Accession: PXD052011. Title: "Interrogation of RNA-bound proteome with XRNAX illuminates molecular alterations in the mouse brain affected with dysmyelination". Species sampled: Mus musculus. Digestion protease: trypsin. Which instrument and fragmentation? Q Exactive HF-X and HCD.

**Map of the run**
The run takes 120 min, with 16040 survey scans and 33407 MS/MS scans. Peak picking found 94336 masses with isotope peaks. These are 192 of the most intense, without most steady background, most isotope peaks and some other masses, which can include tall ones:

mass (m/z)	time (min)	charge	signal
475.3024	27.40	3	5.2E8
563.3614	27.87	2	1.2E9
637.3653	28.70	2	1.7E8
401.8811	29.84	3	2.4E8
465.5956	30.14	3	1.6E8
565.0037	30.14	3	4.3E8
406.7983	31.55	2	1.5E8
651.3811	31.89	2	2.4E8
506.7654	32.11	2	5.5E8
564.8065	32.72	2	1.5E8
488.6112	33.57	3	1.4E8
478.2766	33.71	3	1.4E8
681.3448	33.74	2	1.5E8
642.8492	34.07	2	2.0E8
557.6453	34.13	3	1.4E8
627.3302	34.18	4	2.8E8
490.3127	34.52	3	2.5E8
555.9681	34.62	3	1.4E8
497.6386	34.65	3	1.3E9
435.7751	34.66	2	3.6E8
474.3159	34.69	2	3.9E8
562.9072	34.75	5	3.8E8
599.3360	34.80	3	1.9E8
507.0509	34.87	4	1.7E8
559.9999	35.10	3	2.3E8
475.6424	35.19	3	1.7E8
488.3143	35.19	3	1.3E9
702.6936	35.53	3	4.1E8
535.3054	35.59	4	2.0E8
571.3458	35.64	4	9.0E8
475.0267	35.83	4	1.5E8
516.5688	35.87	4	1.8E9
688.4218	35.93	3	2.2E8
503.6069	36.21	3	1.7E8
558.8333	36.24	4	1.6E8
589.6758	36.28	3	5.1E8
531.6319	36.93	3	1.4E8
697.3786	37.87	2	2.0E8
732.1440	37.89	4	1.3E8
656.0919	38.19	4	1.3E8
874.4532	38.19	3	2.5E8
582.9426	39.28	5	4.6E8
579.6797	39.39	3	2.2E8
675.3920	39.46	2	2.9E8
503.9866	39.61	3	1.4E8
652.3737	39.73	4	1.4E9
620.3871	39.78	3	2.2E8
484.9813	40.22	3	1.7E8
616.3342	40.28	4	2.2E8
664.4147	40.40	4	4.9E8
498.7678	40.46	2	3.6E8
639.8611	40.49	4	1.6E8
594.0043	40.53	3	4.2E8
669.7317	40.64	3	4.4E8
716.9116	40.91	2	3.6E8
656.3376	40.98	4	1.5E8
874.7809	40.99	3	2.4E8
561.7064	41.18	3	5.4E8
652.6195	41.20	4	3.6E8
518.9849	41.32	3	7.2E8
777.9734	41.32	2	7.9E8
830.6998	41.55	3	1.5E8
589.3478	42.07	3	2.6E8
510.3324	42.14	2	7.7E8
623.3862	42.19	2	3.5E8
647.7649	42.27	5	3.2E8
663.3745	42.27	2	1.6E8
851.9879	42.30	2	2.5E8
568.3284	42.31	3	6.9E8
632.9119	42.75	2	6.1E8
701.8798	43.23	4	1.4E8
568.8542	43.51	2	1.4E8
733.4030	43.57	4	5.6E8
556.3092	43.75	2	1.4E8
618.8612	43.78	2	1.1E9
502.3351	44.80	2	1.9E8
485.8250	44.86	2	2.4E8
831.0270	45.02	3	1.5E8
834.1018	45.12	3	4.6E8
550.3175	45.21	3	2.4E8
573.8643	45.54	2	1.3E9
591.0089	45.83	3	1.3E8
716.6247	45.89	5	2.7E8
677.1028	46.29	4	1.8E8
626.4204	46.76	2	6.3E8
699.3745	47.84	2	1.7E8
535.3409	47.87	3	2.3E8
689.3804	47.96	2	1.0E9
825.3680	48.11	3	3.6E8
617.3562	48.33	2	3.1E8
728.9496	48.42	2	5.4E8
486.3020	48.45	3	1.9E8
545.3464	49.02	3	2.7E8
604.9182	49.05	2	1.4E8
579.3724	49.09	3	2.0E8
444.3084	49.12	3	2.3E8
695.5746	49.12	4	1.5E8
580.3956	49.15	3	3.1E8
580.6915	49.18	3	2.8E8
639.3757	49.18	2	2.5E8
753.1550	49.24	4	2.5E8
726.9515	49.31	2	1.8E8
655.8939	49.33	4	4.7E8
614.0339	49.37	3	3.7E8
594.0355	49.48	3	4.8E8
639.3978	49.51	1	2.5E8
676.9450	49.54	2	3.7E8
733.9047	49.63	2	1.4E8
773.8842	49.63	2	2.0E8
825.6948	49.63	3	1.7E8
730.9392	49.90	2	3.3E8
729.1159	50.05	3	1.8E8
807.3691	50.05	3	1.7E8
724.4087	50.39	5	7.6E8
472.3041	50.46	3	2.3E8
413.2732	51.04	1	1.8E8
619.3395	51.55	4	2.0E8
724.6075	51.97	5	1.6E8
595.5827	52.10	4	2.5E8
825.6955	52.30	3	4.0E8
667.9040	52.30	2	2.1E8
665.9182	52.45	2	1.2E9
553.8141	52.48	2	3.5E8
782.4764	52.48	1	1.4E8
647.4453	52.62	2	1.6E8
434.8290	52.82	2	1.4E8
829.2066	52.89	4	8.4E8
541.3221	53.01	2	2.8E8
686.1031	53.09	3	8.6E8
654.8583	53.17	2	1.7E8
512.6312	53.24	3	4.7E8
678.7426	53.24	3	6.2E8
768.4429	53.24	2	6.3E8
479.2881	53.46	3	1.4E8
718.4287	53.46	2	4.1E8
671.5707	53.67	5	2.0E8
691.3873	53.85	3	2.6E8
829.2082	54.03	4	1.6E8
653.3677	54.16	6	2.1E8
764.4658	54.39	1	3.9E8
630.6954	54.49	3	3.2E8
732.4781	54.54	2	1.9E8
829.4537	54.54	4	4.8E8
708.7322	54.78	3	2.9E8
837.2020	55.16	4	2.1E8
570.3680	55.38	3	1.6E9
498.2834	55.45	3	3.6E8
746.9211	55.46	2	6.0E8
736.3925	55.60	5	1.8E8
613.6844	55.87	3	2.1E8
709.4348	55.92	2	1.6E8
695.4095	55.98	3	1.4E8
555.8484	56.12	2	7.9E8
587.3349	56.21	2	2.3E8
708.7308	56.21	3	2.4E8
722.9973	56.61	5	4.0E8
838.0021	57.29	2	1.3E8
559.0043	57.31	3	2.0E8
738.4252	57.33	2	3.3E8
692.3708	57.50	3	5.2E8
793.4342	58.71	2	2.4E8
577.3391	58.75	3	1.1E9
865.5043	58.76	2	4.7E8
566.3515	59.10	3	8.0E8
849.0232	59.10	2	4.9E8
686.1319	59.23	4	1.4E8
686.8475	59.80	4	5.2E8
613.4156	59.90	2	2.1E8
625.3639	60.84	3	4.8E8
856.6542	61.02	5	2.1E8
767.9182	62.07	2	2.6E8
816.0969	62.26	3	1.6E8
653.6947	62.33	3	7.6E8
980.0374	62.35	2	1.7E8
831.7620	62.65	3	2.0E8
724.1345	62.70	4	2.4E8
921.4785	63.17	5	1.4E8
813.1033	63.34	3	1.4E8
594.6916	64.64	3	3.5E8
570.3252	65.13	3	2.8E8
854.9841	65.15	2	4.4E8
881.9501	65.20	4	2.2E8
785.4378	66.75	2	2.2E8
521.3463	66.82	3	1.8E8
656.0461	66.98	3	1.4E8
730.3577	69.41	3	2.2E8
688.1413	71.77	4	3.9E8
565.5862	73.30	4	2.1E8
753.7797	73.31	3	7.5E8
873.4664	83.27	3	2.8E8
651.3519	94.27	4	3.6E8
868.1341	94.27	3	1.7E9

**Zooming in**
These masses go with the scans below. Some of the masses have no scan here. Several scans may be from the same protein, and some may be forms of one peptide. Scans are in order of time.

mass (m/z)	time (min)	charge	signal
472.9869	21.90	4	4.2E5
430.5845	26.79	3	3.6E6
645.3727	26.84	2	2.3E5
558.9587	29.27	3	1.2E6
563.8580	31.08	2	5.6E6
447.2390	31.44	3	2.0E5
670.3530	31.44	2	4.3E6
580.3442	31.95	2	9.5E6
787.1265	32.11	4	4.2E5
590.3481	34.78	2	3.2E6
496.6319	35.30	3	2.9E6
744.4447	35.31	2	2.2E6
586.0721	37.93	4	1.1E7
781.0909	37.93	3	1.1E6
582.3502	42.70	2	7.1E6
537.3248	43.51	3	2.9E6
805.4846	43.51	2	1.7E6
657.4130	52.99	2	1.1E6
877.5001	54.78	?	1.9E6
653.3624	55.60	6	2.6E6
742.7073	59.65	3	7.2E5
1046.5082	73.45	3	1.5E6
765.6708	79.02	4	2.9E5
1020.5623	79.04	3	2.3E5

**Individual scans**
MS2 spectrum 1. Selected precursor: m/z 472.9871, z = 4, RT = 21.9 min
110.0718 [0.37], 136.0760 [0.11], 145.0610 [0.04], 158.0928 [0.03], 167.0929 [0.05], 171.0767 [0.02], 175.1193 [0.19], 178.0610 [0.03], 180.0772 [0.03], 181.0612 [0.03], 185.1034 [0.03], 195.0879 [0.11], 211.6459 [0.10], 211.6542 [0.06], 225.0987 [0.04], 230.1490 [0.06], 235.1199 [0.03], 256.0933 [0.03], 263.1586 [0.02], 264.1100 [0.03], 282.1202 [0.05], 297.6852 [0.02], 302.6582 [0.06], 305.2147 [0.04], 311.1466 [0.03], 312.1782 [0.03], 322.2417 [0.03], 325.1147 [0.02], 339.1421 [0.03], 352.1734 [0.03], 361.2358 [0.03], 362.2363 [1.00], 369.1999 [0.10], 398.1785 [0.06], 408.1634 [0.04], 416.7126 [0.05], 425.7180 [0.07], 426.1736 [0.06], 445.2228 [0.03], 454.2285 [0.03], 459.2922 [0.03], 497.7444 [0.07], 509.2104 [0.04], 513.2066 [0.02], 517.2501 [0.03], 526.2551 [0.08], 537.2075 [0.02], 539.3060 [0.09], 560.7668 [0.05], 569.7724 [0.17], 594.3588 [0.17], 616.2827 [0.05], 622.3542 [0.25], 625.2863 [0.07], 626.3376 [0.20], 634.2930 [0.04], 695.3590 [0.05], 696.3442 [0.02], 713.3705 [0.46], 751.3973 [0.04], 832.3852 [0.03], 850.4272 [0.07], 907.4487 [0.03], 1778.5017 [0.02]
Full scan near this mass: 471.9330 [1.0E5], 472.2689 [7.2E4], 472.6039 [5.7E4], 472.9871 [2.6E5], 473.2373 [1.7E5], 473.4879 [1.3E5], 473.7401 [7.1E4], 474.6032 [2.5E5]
Fragment matches:
- 175.1193: y1 +R
- 312.1782: y2 +H
- 369.1999: y3 +G
- 185.1034: y3(2+)
- 539.3060: y5 +GL
- 626.3376: y6 +S
- 713.3705: y7 +S
- 850.4272: y8 +H
- 425.7180: y8(2+)
- 907.4487: y9 +G
- 454.2285: y9(2+)
- 497.7444: y10(2+) +S
- 526.2551: y11(2+) +G
- 569.7724: y12(2+) +S
- 634.2930: y13(2+) +E
- 362.2363: b1 +[TMTpro]-G
- 459.2922: b2 +P
- 622.3542: b3 +Y
- 751.3973: b4 +E
- 158.0928: y1-17
- 352.1734: y3-17
- 695.3590: y7-18
- 696.3442: y7-17
- 416.7126: y8-18(2+)
- 445.2228: y9-18(2+)
- 517.2501: y11-18(2+)
- 560.7668: y12-18(2+)
- 625.2863: y13-18(2+)
- 594.3588: a3
- 145.0610: internal-SG
- 167.0929: internal-GH-28
- 195.0879: internal-GH
- 225.0987: internal-HS
- 264.1100: internal-SGH-18
- 282.1202: internal-SGH
- 339.1421: internal-GSGH
- 110.0718: imm. H
- 136.0760: imm. Y
- 305.2147: whole tag
Match: [TMTpro]-GPYESGSGHSSGLGHR
Certainty: confident, 99%

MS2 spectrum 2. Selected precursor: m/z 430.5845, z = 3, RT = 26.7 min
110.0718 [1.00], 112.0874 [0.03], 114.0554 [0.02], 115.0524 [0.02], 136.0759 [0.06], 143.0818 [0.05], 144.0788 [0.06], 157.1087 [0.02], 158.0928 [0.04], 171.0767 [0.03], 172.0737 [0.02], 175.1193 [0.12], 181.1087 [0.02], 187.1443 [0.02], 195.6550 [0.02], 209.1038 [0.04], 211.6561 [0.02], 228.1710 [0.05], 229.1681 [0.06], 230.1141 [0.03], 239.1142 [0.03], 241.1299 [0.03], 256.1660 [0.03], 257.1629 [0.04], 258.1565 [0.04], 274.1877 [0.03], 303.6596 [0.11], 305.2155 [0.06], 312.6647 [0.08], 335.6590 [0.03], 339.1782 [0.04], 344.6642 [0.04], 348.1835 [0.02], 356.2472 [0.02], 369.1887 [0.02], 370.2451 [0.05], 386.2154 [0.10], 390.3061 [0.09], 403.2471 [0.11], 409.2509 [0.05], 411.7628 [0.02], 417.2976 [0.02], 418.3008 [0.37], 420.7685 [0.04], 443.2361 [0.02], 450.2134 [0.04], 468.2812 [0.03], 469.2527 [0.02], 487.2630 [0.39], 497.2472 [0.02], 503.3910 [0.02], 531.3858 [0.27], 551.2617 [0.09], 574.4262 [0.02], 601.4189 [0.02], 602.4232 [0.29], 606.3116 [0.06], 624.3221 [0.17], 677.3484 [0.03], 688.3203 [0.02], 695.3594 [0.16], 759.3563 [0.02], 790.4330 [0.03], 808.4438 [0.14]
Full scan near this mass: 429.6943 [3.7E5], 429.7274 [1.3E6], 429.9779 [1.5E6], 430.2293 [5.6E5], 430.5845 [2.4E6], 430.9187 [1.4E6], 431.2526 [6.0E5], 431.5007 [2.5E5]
Fragment matches:
- 175.1193: y1 +R
- 450.2134: y3 +QM[Oxidation]
- 551.2617: y4 +T
- 688.3203: y5 +H
- 344.6642: y5(2+)
- 230.1141: y5(3+)
- 759.3563: y6 +A
- 418.3008: b1 +[TMTpro]-I
- 531.3858: b2 +I
- 602.4232: b3 +A
- 370.2451: b4(2+) +H
- 420.7685: b5(2+) +T
- 157.1087: y1-18
- 158.0928: y1-17
- 258.1565: y2-64
- 386.2154: y3-64
- 487.2630: y4-64
- 624.3221: y5-64
- 312.6647: y5-64(2+)
- 335.6590: y5-18(2+)
- 695.3594: y6-64
- 808.4438: y7-64
- 411.7628: b5-18(2+)
- 390.3061: a1
- 503.3910: a2
- 574.4262: a3
- 409.2509: parent-64(3+)
- 181.1087: internal-AH-28
- 209.1038: internal-AH
- 239.1142: internal-HT
- 110.0718: imm. H
- 112.0874: imm. R-17
- 305.2155: whole tag
Match: [TMTpro]-IIAHTQM[Oxidation]R
Certainty: confident, 99%

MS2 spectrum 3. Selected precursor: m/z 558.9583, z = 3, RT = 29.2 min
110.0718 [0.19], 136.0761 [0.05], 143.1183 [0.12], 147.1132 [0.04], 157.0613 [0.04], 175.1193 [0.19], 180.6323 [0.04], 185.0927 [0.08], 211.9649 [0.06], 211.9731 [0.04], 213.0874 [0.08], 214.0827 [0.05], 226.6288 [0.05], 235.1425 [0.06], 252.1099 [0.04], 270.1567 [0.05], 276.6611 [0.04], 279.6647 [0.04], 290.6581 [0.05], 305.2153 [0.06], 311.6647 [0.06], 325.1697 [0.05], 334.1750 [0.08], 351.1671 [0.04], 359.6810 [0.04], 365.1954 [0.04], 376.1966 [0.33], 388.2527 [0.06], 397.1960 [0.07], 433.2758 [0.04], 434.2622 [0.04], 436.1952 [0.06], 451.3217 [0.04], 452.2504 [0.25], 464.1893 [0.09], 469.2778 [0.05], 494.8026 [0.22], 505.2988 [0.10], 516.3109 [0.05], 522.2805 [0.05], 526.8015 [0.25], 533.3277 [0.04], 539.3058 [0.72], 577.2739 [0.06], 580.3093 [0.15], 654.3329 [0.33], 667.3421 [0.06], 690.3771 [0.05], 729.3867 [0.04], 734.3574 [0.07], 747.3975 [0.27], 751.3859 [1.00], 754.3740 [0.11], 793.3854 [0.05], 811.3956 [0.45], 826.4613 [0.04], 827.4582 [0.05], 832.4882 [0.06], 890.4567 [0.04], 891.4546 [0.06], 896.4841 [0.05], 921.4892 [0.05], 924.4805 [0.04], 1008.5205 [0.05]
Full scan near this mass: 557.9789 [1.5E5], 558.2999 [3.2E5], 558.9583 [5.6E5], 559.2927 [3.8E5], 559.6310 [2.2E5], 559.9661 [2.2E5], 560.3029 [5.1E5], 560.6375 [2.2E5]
Fragment matches:
- 175.1193: y1 +R
- 539.3058: y5
- 270.1567: y5(2+)
- 654.3329: y6 +D
- 751.3859: y7 +P
- 376.1966: y7(2+)
- 921.4892: y9 +GI
- 1008.5205: y10 +S
- 452.2504: b1 +[TMTpro]-M[Oxidation]
- 580.3093: b2 +Q
- 667.3421: b3 +S
- 754.3740: b4 +S
- 811.3956: b5 +G
- 924.4805: b6 +I
- 522.2805: y5-17
- 734.3574: y7-17
- 516.3109: b2-64
- 690.3771: b4-64
- 747.3975: b5-64
- 793.3854: b5-18
- 896.4841: a6
- 185.0927: internal-PD-28
- 213.0874: internal-PD
- 252.1099: internal-GGH
- 365.1954: internal-GGHI
- 464.1893: internal-PDGGH
- 577.2739: internal-PDGGHI
- 110.0718: imm. H
- 305.2153: whole tag
Match: [TMTpro]-M[Oxidation]QSSGIPDGGHIR
Certainty: confident, 99%

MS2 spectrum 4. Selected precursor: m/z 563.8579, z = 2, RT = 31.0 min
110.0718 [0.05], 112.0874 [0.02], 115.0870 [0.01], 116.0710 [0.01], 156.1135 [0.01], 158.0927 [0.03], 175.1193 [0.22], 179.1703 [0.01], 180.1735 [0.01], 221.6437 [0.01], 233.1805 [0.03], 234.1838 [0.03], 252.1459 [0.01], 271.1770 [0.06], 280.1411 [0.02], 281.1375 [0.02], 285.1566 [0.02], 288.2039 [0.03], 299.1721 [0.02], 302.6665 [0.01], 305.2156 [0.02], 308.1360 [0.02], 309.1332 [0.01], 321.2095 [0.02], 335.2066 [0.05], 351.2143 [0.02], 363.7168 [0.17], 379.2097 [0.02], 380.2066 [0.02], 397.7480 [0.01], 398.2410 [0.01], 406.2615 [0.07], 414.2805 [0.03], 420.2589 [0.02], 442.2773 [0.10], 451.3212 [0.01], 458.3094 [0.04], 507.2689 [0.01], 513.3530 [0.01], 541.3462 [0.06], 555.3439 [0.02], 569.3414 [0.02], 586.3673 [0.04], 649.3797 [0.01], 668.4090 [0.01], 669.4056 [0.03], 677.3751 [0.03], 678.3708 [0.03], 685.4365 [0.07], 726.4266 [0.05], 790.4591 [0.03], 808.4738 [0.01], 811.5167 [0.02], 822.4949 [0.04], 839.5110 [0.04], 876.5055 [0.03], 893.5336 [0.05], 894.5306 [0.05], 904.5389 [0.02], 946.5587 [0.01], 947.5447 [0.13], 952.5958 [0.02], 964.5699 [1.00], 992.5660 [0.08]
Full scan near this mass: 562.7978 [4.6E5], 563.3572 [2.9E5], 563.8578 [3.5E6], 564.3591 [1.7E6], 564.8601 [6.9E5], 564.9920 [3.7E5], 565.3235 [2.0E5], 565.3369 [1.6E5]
Fragment matches:
- 175.1193: y1 +R
- 288.2039: y2 +L
- 458.3094: y4 +GI
- 586.3673: y5 +Q
- 685.4365: y6 +V
- 442.2773: b1 +[TMTpro]-H
- 541.3462: b2 +V
- 669.4056: b3 +Q
- 726.4266: b4 +G
- 363.7168: b4(2+)
- 839.5110: b5 +I
- 420.2589: b5(2+)
- 952.5958: b6 +L
- 158.0927: y1-17
- 271.1770: y2-17
- 569.3414: y5-17
- 668.4090: y6-17
- 822.4949: b5-17
- 414.2805: a1
- 513.3530: a2
- 811.5167: a5
- 555.3439: parent-17(2+)
- 285.1566: internal-VQG
- 299.1721: internal-QGI
- 398.2410: internal-VQGI
- 110.0718: imm. H
- 112.0874: imm. R-17
- 305.2156: whole tag
Match: [TMTpro]-HVQGILR
Certainty: confident, 99%

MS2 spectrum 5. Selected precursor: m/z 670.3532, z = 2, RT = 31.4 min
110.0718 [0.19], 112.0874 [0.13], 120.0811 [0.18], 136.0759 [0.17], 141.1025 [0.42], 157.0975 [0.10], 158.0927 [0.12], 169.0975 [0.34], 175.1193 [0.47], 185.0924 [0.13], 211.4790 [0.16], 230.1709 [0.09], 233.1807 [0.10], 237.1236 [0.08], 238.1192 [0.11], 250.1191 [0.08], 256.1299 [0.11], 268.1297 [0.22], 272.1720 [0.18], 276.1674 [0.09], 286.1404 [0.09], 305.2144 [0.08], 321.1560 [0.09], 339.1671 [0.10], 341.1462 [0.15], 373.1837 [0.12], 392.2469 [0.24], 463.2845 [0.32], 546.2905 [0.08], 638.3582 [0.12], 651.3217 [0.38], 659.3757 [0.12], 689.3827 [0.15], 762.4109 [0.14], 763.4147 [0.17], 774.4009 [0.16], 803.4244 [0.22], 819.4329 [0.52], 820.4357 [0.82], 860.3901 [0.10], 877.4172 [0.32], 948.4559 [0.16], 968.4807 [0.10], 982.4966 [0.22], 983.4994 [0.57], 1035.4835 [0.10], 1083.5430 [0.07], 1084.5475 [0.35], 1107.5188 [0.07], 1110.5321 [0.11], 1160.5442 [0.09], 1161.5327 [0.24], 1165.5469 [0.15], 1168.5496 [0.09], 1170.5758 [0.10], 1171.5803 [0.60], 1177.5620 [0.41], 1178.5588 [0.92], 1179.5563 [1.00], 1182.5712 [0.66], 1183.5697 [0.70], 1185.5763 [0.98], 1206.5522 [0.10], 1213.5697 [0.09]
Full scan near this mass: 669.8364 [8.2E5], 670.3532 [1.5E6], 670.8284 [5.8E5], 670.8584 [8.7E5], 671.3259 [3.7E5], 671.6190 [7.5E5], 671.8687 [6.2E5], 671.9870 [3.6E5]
Fragment matches:
- 175.1193: y1 +R
- 276.1674: y2 +T
- 651.3217: y5 +NFN
- 877.4172: y7 +PE
- 948.4559: y8 +A
- 392.2469: b1 +[TMTpro]-S
- 463.2845: b2 +A
- 689.3827: b4 +PE
- 803.4244: b5 +N
- 158.0927: y1-17
- 373.1837: y3-17
- 860.3901: y7-17
- 112.0874: imm. R-17
- 120.0811: imm. F
- 305.2144: whole tag
Match: [TMTpro]-SAPENFNTR
Certainty: confident, 99%

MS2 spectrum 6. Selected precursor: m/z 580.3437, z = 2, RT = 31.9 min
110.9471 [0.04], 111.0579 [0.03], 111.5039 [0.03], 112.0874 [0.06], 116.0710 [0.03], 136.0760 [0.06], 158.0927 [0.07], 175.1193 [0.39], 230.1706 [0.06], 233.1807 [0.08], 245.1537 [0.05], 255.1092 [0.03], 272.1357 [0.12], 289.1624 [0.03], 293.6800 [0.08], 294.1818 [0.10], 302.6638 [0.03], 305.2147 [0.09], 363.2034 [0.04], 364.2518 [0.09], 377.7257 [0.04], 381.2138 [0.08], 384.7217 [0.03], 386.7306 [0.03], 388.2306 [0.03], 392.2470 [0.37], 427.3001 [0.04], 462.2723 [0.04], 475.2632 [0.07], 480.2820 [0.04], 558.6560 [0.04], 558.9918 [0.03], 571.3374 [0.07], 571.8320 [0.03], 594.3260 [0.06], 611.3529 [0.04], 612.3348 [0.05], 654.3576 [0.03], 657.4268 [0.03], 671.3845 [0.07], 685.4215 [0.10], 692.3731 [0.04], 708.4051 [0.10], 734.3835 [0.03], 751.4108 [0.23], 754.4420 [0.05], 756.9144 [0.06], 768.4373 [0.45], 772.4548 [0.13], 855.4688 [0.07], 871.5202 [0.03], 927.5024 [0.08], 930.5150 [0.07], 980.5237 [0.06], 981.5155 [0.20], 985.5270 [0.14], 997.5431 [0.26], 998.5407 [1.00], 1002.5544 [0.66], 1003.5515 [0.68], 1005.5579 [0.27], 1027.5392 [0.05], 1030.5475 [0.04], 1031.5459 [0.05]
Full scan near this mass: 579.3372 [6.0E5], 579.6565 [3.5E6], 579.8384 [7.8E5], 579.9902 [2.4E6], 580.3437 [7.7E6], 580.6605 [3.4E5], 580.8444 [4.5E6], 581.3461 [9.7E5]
Fragment matches:
- 175.1193: y1 +R
- 289.1624: y2 +N
- 388.2306: y3 +V
- 475.2632: y4 +S
- 671.3845: y6 +PV
- 768.4373: y7 +P
- 384.7217: y7(2+)
- 392.2470: b1 +[TMTpro]-S
- 685.4215: b4 +PPV
- 772.4548: b5 +S
- 871.5202: b6 +V
- 158.0927: y1-17
- 272.1357: y2-17
- 654.3576: y6-17
- 751.4108: y7-17
- 754.4420: b5-18
- 364.2518: a1
- 657.4268: a4
- 571.3374: parent-18(2+)
- 571.8320: parent-17(2+)
- 294.1818: internal-PPV
- 381.2138: internal-PPVS
- 480.2820: internal-PPVSV
- 594.3260: internal-PPVSVN
- 112.0874: imm. R-17
- 305.2147: whole tag
Match: [TMTpro]-SPPVSVNR
Certainty: confident, 99%

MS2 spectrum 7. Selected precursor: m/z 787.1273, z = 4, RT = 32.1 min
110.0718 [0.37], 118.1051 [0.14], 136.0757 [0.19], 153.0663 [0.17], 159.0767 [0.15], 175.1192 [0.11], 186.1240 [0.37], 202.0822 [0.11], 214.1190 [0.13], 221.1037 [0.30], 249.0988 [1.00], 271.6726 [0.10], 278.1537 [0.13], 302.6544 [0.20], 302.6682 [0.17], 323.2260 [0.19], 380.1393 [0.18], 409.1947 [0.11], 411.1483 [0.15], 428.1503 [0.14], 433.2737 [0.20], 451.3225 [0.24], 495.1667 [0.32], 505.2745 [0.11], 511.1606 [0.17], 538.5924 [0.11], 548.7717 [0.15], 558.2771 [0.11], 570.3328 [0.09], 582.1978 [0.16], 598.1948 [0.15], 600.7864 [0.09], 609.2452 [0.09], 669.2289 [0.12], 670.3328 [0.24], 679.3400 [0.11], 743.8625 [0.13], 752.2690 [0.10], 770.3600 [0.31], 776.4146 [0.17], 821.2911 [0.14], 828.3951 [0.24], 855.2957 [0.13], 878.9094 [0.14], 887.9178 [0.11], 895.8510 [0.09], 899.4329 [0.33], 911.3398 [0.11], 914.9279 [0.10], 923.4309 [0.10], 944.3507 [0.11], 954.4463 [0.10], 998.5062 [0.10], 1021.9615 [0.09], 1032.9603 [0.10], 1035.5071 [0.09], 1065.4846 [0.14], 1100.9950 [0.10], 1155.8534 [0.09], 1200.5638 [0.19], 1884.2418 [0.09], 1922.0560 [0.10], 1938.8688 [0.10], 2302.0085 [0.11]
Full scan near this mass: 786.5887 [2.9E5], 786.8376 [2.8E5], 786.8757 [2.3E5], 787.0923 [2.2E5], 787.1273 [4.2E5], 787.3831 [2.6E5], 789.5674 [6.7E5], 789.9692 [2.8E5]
Fragment matches:
- 175.1192: y1 +R
- 505.2745: y5
- 828.3951: y8 +GEH
- 899.4329: y9 +A
- 998.5062: y10 +V
- 1200.5638: y12 +DS
- 600.7864: y12(2+)
- 776.4146: b5
- 679.3400: b12(2+)
- 743.8625: b13(2+) +E
- 887.9178: b17(2+)
- 923.4309: b18(2+) +A
- 548.7717: b9-18(2+)
- 670.3328: b12-18(2+)
- 878.9094: b17-18(2+)
- 202.0822: internal-GGS
- 110.0718: imm. H
Match: [TMTpro]-TSPADHGGSVGSESGGSAVDSVAGEHSVSGR with an M+1 precursor
Certainty: probable, 90%

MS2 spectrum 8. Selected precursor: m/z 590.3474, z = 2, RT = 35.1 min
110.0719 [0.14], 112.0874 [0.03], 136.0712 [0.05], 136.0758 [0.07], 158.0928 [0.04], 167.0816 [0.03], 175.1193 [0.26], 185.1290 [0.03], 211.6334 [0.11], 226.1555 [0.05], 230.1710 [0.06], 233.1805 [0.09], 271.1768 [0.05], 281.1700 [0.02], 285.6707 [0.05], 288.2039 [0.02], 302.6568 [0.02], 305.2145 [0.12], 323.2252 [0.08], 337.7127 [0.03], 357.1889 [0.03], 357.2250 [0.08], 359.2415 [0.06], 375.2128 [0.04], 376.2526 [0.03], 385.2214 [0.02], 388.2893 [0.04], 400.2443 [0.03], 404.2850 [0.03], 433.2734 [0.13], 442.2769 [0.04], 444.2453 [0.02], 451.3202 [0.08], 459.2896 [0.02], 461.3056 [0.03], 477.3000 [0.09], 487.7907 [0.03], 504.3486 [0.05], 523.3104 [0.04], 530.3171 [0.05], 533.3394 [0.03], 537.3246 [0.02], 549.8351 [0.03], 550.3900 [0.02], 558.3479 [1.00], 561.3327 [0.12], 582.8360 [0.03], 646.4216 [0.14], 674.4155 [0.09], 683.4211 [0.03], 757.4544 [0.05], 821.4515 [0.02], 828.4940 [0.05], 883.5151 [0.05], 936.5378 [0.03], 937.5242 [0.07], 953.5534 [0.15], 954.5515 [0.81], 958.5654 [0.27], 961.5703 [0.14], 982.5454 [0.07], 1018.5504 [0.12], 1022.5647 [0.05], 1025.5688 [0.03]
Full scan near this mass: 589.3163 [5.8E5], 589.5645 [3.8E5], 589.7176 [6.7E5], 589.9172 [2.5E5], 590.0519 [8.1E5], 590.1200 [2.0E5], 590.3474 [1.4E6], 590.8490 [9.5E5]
Fragment matches:
- 175.1193: y1 +R
- 288.2039: y2 +L
- 359.2415: y3 +A
- 433.2734: b1 +[TMTpro]-Q
- 561.3327: b2 +Q
- 674.4155: b3 +I
- 821.4515: b4 +M[Oxidation]
- 158.0928: y1-17
- 271.1768: y2-17
- 442.2769: y4-64
- 683.4211: y6-64
- 757.4544: b4-64
- 828.4940: b5-64
- 533.3394: a2
- 646.4216: a3
- 558.3479: parent-64(2+)
- 112.0874: imm. R-17
- 305.2145: whole tag
Match: [TMTpro]-QQIM[Oxidation]ALR
Certainty: confident, 99%

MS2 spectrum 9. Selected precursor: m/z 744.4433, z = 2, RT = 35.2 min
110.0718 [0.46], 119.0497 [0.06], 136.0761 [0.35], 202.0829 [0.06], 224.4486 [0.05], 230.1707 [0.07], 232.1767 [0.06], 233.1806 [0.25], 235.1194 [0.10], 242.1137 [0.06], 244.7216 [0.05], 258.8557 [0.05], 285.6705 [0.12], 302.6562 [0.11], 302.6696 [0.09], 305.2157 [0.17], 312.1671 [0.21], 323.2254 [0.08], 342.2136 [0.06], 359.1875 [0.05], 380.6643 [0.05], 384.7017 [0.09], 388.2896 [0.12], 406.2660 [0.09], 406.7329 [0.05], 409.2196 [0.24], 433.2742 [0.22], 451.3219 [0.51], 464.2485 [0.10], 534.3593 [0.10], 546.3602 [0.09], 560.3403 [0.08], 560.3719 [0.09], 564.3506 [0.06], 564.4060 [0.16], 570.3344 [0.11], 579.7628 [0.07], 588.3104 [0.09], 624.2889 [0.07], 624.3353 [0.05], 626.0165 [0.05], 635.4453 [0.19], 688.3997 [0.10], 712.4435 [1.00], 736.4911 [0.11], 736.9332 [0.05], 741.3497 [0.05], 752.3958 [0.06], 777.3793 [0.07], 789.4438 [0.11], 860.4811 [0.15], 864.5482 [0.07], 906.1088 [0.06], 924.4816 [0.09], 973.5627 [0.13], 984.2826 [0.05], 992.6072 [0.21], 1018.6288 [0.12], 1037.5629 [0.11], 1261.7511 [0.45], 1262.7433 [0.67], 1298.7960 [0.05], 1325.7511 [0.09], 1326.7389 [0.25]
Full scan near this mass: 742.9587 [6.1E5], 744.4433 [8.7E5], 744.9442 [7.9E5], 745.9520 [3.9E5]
Fragment matches:
- 451.3219: y1 +K[TMTpro]
- 564.4060: y2 +I
- 635.4453: y3 +A
- 736.4911: y4 +T
- 864.5482: y5 +Q
- 406.2660: b1 +[TMTpro]-T
- 624.3353: b3 +M[Oxidation]A
- 752.3958: b4 +Q
- 924.4816: b6 +TA
- 1037.5629: b7 +I
- 1018.6288: y7-64
- 560.3403: b3-64
- 688.3997: b4-64
- 789.4438: b5-64
- 860.4811: b6-64
- 973.5627: b7-64
- 712.4435: parent-64(2+)
- 305.2157: whole tag
Match: [TMTpro]-TM[Oxidation]AQTAIK[TMTpro]
Certainty: confident, 99%

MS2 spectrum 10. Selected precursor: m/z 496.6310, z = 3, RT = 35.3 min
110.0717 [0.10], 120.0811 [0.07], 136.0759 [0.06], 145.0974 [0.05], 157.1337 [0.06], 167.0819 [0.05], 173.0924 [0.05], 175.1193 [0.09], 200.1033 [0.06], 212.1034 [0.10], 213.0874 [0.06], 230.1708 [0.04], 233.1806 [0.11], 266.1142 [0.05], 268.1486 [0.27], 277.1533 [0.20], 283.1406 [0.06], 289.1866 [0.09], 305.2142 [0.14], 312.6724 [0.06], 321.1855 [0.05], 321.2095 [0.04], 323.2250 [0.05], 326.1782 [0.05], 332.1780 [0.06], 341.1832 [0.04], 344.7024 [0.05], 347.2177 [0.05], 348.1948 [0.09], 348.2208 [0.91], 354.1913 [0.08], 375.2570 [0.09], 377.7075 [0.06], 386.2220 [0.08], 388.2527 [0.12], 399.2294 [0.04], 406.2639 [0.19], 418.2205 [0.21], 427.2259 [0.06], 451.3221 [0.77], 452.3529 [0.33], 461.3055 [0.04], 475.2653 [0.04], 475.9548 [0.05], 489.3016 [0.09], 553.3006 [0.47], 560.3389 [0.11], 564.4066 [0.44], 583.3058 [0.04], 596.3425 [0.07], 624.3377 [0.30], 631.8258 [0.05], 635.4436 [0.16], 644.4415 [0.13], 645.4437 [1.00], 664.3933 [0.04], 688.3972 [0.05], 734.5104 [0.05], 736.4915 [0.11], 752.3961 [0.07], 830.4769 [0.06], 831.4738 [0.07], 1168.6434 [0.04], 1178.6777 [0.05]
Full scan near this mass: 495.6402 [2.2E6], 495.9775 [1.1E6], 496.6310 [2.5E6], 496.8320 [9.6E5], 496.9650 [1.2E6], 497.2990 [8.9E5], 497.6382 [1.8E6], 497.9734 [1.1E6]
The same neutral mass as scan 9, at another charge and at about the same time. Recurring here: that scan's b1, b3, b4, y1, y2, y3 and y4.
Fragment matches:
- 451.3221: y1 +K[TMTpro]
- 564.4066: y2 +I
- 635.4436: y3 +A
- 736.4915: y4 +T
- 406.2639: b1 +[TMTpro]-T
- 553.3006: b2 +M[Oxidation]
- 624.3377: b3 +A
- 752.3961: b4 +Q
- 489.3016: b2-64
- 560.3389: b3-64
- 688.3972: b4-64
- 596.3425: a3
- 305.2142: whole tag
Match: [TMTpro]-TM[Oxidation]AQTAIK[TMTpro]
Certainty: confident, 99%

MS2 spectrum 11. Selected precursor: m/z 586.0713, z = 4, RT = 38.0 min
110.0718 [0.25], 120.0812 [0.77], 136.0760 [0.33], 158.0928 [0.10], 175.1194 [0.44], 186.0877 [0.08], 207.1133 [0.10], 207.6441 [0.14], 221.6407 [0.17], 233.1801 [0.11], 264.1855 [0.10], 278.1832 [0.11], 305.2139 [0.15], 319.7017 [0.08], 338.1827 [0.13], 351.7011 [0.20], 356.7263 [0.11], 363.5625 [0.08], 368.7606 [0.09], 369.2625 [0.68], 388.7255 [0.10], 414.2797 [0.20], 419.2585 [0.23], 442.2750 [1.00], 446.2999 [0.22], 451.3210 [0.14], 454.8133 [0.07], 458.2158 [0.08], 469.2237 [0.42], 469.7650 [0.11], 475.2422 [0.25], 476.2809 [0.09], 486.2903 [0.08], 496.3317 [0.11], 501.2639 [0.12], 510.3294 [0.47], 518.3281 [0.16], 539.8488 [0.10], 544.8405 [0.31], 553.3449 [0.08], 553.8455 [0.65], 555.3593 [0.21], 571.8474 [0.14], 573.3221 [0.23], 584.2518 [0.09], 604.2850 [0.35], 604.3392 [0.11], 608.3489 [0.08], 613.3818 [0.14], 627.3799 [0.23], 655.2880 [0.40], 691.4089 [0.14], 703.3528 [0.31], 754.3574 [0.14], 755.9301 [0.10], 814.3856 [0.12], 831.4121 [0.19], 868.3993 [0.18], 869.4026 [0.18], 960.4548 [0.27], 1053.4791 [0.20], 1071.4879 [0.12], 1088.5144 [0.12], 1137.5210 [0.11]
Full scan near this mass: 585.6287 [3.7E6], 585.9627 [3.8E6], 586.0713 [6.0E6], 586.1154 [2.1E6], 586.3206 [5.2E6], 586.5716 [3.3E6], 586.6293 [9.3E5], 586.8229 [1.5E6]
Fragment matches:
- 175.1194: y1 +R
- 338.1827: y2 +Y
- 475.2422: y3 +H
- 604.2850: y4 +E
- 703.3528: y5 +V
- 831.4121: y6 +Q
- 960.4548: y7 +E
- 1088.5144: y8 +Q
- 754.3574: y12(2+)
- 369.2625: b1(2+) +[TMTpro]-K[TMTpro]
- 446.2999: b3(2+) +PG
- 510.3294: b4(2+) +Q
- 553.8455: b5(2+) +S
- 627.3799: b6(2+) +F
- 691.4089: b7(2+) +Q
- 755.9301: b8(2+) +E
- 158.0928: y1-17
- 458.2158: y3-17
- 814.3856: y6-17
- 1071.4879: y8-17
- 544.8405: b5-18(2+)
- 186.0877: internal-GQ
- 110.0718: imm. H
- 120.0812: imm. F
- 136.0760: imm. Y
- 305.2139: whole tag
Match: [TMTpro]-K[TMTpro]PGQSFQEQVEHYR
Certainty: confident, 99%
Probable co-eluting peptide: [TMTpro]-HIM[Oxidation]GQNVADYMR [z=3] - y3 469.2237, b2 555.3593, y4 584.2518, y5 655.2880, y7 868.3993, y9 1053.4791

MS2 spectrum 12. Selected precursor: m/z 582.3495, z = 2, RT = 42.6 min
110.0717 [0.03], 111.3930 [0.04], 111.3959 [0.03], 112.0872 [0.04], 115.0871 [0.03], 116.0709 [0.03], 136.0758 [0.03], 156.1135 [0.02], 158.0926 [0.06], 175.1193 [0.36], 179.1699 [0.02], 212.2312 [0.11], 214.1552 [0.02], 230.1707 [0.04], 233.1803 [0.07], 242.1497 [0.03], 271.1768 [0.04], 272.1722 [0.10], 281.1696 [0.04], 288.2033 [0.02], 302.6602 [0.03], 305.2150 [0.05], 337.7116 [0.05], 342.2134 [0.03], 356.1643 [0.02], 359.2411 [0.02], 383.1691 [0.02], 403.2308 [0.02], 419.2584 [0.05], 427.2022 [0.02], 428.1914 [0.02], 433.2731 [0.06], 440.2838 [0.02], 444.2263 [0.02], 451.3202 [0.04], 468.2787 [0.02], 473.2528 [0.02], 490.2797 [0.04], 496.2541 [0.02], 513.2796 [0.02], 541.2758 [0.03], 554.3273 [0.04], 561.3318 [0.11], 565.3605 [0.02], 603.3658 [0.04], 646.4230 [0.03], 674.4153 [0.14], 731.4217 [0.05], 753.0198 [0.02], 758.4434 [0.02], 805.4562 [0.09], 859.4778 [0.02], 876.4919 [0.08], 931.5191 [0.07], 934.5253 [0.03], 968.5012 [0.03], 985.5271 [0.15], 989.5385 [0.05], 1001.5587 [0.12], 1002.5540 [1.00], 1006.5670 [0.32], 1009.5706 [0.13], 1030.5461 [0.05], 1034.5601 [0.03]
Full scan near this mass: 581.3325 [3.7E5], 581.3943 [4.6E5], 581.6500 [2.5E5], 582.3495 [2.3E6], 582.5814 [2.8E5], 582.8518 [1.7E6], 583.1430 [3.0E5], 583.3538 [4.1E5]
Against scan 8, this peptide measures about 16.00 Da lighter. The peaks in common include scan 8's b1, b2, b3, y1, y2 and y3. Moved by the same mass: scan 8's b4 to 805.4562.
Fragment matches:
- 175.1193: y1 +R
- 288.2033: y2 +L
- 359.2411: y3 +A
- 490.2797: y4 +M
- 603.3658: y5 +I
- 731.4217: y6 +Q
- 433.2731: b1 +[TMTpro]-Q
- 561.3318: b2 +Q
- 674.4153: b3 +I
- 805.4562: b4 +M
- 876.4919: b5 +A
- 158.0926: y1-17
- 271.1768: y2-17
- 342.2134: y3-17
- 473.2528: y4-17
- 646.4230: a3
- 444.2263: internal-QIMA
- 112.0872: imm. R-17
- 305.2150: whole tag
Match: [TMTpro]-QQIMALR
Certainty: confident, 99%

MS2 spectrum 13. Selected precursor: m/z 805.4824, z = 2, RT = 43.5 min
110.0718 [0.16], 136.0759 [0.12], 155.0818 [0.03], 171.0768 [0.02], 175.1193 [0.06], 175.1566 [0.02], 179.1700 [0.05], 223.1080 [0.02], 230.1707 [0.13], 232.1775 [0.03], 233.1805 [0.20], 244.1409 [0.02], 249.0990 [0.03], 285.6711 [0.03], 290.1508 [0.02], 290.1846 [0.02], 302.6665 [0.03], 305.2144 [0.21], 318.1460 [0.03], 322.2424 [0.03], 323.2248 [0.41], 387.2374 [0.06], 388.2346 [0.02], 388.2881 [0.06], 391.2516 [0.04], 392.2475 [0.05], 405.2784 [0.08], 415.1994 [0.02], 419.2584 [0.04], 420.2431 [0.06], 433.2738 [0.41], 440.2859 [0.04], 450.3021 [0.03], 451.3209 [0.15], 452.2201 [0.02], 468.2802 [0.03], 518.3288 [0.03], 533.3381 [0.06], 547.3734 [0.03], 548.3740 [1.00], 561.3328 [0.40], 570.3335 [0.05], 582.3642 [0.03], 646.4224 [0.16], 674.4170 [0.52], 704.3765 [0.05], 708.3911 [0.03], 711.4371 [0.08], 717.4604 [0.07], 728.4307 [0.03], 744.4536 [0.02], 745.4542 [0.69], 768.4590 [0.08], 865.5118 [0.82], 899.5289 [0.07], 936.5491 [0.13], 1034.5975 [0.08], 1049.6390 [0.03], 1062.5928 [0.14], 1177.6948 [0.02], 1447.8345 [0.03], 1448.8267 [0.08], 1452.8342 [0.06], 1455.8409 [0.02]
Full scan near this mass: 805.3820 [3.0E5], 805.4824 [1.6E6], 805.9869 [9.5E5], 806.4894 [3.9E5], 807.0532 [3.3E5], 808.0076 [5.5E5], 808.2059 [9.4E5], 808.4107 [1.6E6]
Fragment matches:
- 451.3209: y1 +K[TMTpro]
- 548.3740: y2 +P
- 711.4371: y3 +Y
- 768.4590: y4 +G
- 865.5118: y5 +P
- 936.5491: y6 +A
- 1049.6390: y7 +L
- 1177.6948: y8 +Q
- 433.2738: b1 +[TMTpro]-Q
- 561.3328: b2 +Q
- 674.4170: b3 +L
- 745.4542: b4 +A
- 899.5289: b6 +PG
- 1062.5928: b7 +Y
- 728.4307: b4-17
- 405.2784: a1
- 533.3381: a2
- 646.4224: a3
- 717.4604: a4
- 1034.5975: a7
- 155.0818: internal-PG
- 318.1460: internal-PGY
- 415.1994: internal-PGYP
- 136.0759: imm. Y
- 305.2144: whole tag
Match: [TMTpro]-QQLAPGYPK[TMTpro]
Certainty: confident, 99%

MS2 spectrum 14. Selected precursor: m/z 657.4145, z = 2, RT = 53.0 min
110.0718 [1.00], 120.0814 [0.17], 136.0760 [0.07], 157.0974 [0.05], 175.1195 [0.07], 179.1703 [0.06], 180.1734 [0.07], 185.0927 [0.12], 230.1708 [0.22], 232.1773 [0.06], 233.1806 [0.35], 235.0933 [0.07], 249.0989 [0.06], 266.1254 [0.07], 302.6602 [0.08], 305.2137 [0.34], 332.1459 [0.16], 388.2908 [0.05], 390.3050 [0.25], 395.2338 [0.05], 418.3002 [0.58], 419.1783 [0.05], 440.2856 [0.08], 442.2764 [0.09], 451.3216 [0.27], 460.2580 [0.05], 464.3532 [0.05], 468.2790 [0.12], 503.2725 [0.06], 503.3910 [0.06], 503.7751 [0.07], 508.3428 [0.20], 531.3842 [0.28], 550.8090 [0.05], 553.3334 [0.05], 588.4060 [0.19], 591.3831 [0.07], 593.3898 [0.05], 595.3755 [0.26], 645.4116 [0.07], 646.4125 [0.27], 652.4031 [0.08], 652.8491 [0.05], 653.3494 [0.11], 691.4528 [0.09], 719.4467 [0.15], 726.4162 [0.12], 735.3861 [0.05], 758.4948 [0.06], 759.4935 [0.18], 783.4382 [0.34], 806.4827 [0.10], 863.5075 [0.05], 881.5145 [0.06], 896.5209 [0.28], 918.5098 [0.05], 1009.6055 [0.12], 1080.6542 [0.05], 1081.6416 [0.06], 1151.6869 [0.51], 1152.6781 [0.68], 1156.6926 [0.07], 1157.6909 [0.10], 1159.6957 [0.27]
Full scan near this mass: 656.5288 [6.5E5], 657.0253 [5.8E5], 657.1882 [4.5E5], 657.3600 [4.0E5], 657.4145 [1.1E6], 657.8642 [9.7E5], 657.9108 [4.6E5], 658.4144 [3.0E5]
Fragment matches:
- 451.3216: y1 +K[TMTpro]
- 508.3428: y2 +G
- 595.3755: y3 +S
- 726.4162: y4 +M
- 783.4382: y5 +G
- 896.5209: y6 +L
- 418.3002: b1 +[TMTpro]-L
- 531.3842: b2 +L
- 588.4060: b3 +G
- 719.4467: b4 +M
- 806.4827: b5 +S
- 863.5075: b6 +G
- 390.3050: a1
- 503.3910: a2
- 691.4528: a4
- 305.2137: whole tag
Match: [TMTpro]-LLGMSGK[TMTpro]
Certainty: confident, 99%

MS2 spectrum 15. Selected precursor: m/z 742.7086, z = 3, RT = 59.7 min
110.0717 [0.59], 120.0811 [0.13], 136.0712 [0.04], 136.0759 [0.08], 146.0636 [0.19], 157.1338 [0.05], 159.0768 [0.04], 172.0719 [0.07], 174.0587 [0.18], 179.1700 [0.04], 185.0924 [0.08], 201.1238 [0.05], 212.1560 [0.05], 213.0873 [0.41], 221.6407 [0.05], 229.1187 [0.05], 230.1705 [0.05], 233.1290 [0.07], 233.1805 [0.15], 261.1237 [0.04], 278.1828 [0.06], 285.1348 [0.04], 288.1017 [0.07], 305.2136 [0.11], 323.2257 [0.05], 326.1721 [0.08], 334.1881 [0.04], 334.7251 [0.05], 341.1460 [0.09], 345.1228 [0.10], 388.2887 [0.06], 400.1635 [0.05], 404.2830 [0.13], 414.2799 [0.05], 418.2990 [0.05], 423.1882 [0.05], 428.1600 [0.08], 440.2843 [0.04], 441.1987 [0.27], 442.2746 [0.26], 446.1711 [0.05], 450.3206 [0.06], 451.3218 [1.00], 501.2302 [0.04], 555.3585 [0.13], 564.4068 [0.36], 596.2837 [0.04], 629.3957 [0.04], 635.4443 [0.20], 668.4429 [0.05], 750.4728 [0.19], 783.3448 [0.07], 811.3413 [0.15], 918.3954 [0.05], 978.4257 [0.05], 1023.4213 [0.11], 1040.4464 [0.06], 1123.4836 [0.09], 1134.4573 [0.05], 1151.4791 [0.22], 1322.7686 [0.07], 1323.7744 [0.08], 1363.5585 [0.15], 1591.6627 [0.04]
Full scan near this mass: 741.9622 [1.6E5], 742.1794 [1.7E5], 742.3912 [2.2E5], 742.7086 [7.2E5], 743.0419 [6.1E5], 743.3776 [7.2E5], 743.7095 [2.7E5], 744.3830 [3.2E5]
Fragment matches:
- 451.3218: y1 +K[TMTpro]
- 564.4068: y2 +I
- 635.4443: y3 +A
- 750.4728: y4 +D
- 174.0587: b1 +[Acetyl]-M
- 288.1017: b2 +N
- 345.1228: b3 +G
- 446.1711: b4 +T
- 811.3413: b7 +LDH
- 1023.4213: b9 +PD
- 1151.4791: b10 +Q
- 1363.5585: b12 +PD
- 1591.6627: b14 +LD
- 428.1600: b4-18
- 1134.4573: b10-17
- 146.0636: a1
- 783.3448: a7
- 1123.4836: a10
- 159.0768: internal-GT
- 172.0719: internal-NG
- 185.0924: internal-PD-28
- 201.1238: internal-LD-28
- 213.0873: internal-PD
- 229.1187: internal-LD
- 326.1721: internal-PDL
- 341.1460: internal-PDQ
- 441.1987: internal-PDLD
- 110.0717: imm. H
- 305.2136: whole tag
Match: [Acetyl]-MNGTLDHPDQPDLDAIK[TMTpro]
Certainty: confident, 99%

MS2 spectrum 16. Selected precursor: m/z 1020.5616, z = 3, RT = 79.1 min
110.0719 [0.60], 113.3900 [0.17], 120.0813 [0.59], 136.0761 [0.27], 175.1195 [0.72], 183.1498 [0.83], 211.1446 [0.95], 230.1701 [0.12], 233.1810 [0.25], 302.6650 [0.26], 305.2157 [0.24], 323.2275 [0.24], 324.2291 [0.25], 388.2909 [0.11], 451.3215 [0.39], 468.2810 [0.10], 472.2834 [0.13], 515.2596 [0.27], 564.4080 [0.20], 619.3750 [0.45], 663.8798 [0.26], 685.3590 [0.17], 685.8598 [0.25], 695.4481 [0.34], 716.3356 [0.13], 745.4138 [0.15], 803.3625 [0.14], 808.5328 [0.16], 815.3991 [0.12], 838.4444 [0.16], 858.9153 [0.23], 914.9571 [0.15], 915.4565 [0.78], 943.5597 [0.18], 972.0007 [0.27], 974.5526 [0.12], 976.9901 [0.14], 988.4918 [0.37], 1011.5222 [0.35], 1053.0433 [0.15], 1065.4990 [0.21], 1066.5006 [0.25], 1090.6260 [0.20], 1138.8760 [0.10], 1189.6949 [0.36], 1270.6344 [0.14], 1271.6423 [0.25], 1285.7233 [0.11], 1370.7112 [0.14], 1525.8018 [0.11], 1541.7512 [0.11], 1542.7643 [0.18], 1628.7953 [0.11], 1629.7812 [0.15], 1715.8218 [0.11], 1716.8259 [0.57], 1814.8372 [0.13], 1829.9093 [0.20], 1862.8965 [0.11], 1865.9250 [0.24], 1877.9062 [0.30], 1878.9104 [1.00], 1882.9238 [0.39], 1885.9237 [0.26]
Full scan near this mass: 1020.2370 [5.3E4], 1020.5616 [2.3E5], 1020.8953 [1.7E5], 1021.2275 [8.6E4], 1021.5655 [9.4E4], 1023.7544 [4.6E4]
Fragment matches:
- 451.3215: y1 +K[TMTpro]
- 564.4080: y2 +L
- 695.4481: y3 +M
- 808.5328: y4 +I
- 1285.7233: y8
- 619.3750: b3 +[TMTpro]-SIN
- 943.5597: b7
- 1090.6260: b8 +F
- 1189.6949: b9 +V
- 663.8798: b10(2+) +H
- 745.4138: b11(2+) +Y
- 838.4444: b13(2+) +GE
- 1053.0433: b17(2+)
- 110.0719: imm. H
- 120.0813: imm. F
- 136.0761: imm. Y
- 305.2157: whole tag
Match: [TMTpro]-SINPLGGFVHYGEVTNDFIMLK[TMTpro]
Certainty: confident, 99%

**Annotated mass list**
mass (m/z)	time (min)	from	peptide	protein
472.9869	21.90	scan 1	[TMTpro]-GPYESGSGHSSGLGHR	HRNR of Homo sapiens, a contaminant
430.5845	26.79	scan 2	[TMTpro]-IIAHTQM[Oxidation]R	Rpl3
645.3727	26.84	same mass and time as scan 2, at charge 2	[TMTpro]-IIAHTQM[Oxidation]R	Rpl3
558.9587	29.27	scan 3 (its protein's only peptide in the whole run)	[TMTpro]-M[Oxidation]QSSGIPDGGHIR	Ubr4 (rests on one peptide)
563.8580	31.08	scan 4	[TMTpro]-HVQGILR	Snrpg
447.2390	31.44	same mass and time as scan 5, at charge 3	[TMTpro]-SAPENFNTR	Gpc6
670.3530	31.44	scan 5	[TMTpro]-SAPENFNTR	Gpc6
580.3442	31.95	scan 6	[TMTpro]-SPPVSVNR	Tcof1
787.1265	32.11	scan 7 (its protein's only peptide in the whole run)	[TMTpro]-TSPADHGGSVGSESGGSAVDSVAGEHSVSGR with an M+1 precursor	Ubr4 (rests on one peptide)
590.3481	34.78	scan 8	[TMTpro]-QQIM[Oxidation]ALR	Gpc6
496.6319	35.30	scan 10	[TMTpro]-TM[Oxidation]AQTAIK[TMTpro]	Celf1
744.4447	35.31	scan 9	[TMTpro]-TM[Oxidation]AQTAIK[TMTpro]	Celf1
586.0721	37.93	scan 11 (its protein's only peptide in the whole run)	[TMTpro]-K[TMTpro]PGQSFQEQVEHYR	U2surp (rests on one peptide)
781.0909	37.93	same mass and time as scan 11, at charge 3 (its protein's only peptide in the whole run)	[TMTpro]-K[TMTpro]PGQSFQEQVEHYR	U2surp (rests on one peptide)
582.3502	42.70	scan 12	[TMTpro]-QQIMALR	Gpc6
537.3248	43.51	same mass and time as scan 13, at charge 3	[TMTpro]-QQLAPGYPK[TMTpro]	Tcof1
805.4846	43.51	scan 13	[TMTpro]-QQLAPGYPK[TMTpro]	Tcof1
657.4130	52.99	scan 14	[TMTpro]-LLGMSGK[TMTpro]	Npm1
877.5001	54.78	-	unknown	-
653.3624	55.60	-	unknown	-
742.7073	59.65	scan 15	[Acetyl]-MNGTLDHPDQPDLDAIK[TMTpro]	Celf1
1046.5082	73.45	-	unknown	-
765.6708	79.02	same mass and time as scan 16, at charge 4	[TMTpro]-SINPLGGFVHYGEVTNDFIMLK[TMTpro]	Rpl3
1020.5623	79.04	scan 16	[TMTpro]-SINPLGGFVHYGEVTNDFIMLK[TMTpro]	Rpl3

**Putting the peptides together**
- Scans 2 and 16: 2 peptides of Large ribosomal subunit protein uL3 (Rpl3, P27659). These scans cover residues 162-169 and 313-334 of its 403 residues.
- Scans 3 and 7: 2 peptides of E3 ubiquitin-protein ligase UBR4 (Ubr4, A2AN08). These scans cover residues 2738-2750 and 2881-2911 of its 5180 residues.
- Scans 5, 8 and 12: 2 peptides of Glypican-6 (Gpc6, Q9R087). These scans cover residues 355-363 and 462-468 of its 555 residues.
- Scans 6 and 13: 2 peptides of Treacle protein (Tcof1, O08784). These scans cover residues 843-850 and 977-985 of its 1320 residues.
- Scans 9, 10 and 15: 2 peptides of CUGBP Elav-like family member 1 (Celf1, P28659). These scans cover residues 1-17 and 159-166 of its 486 residues.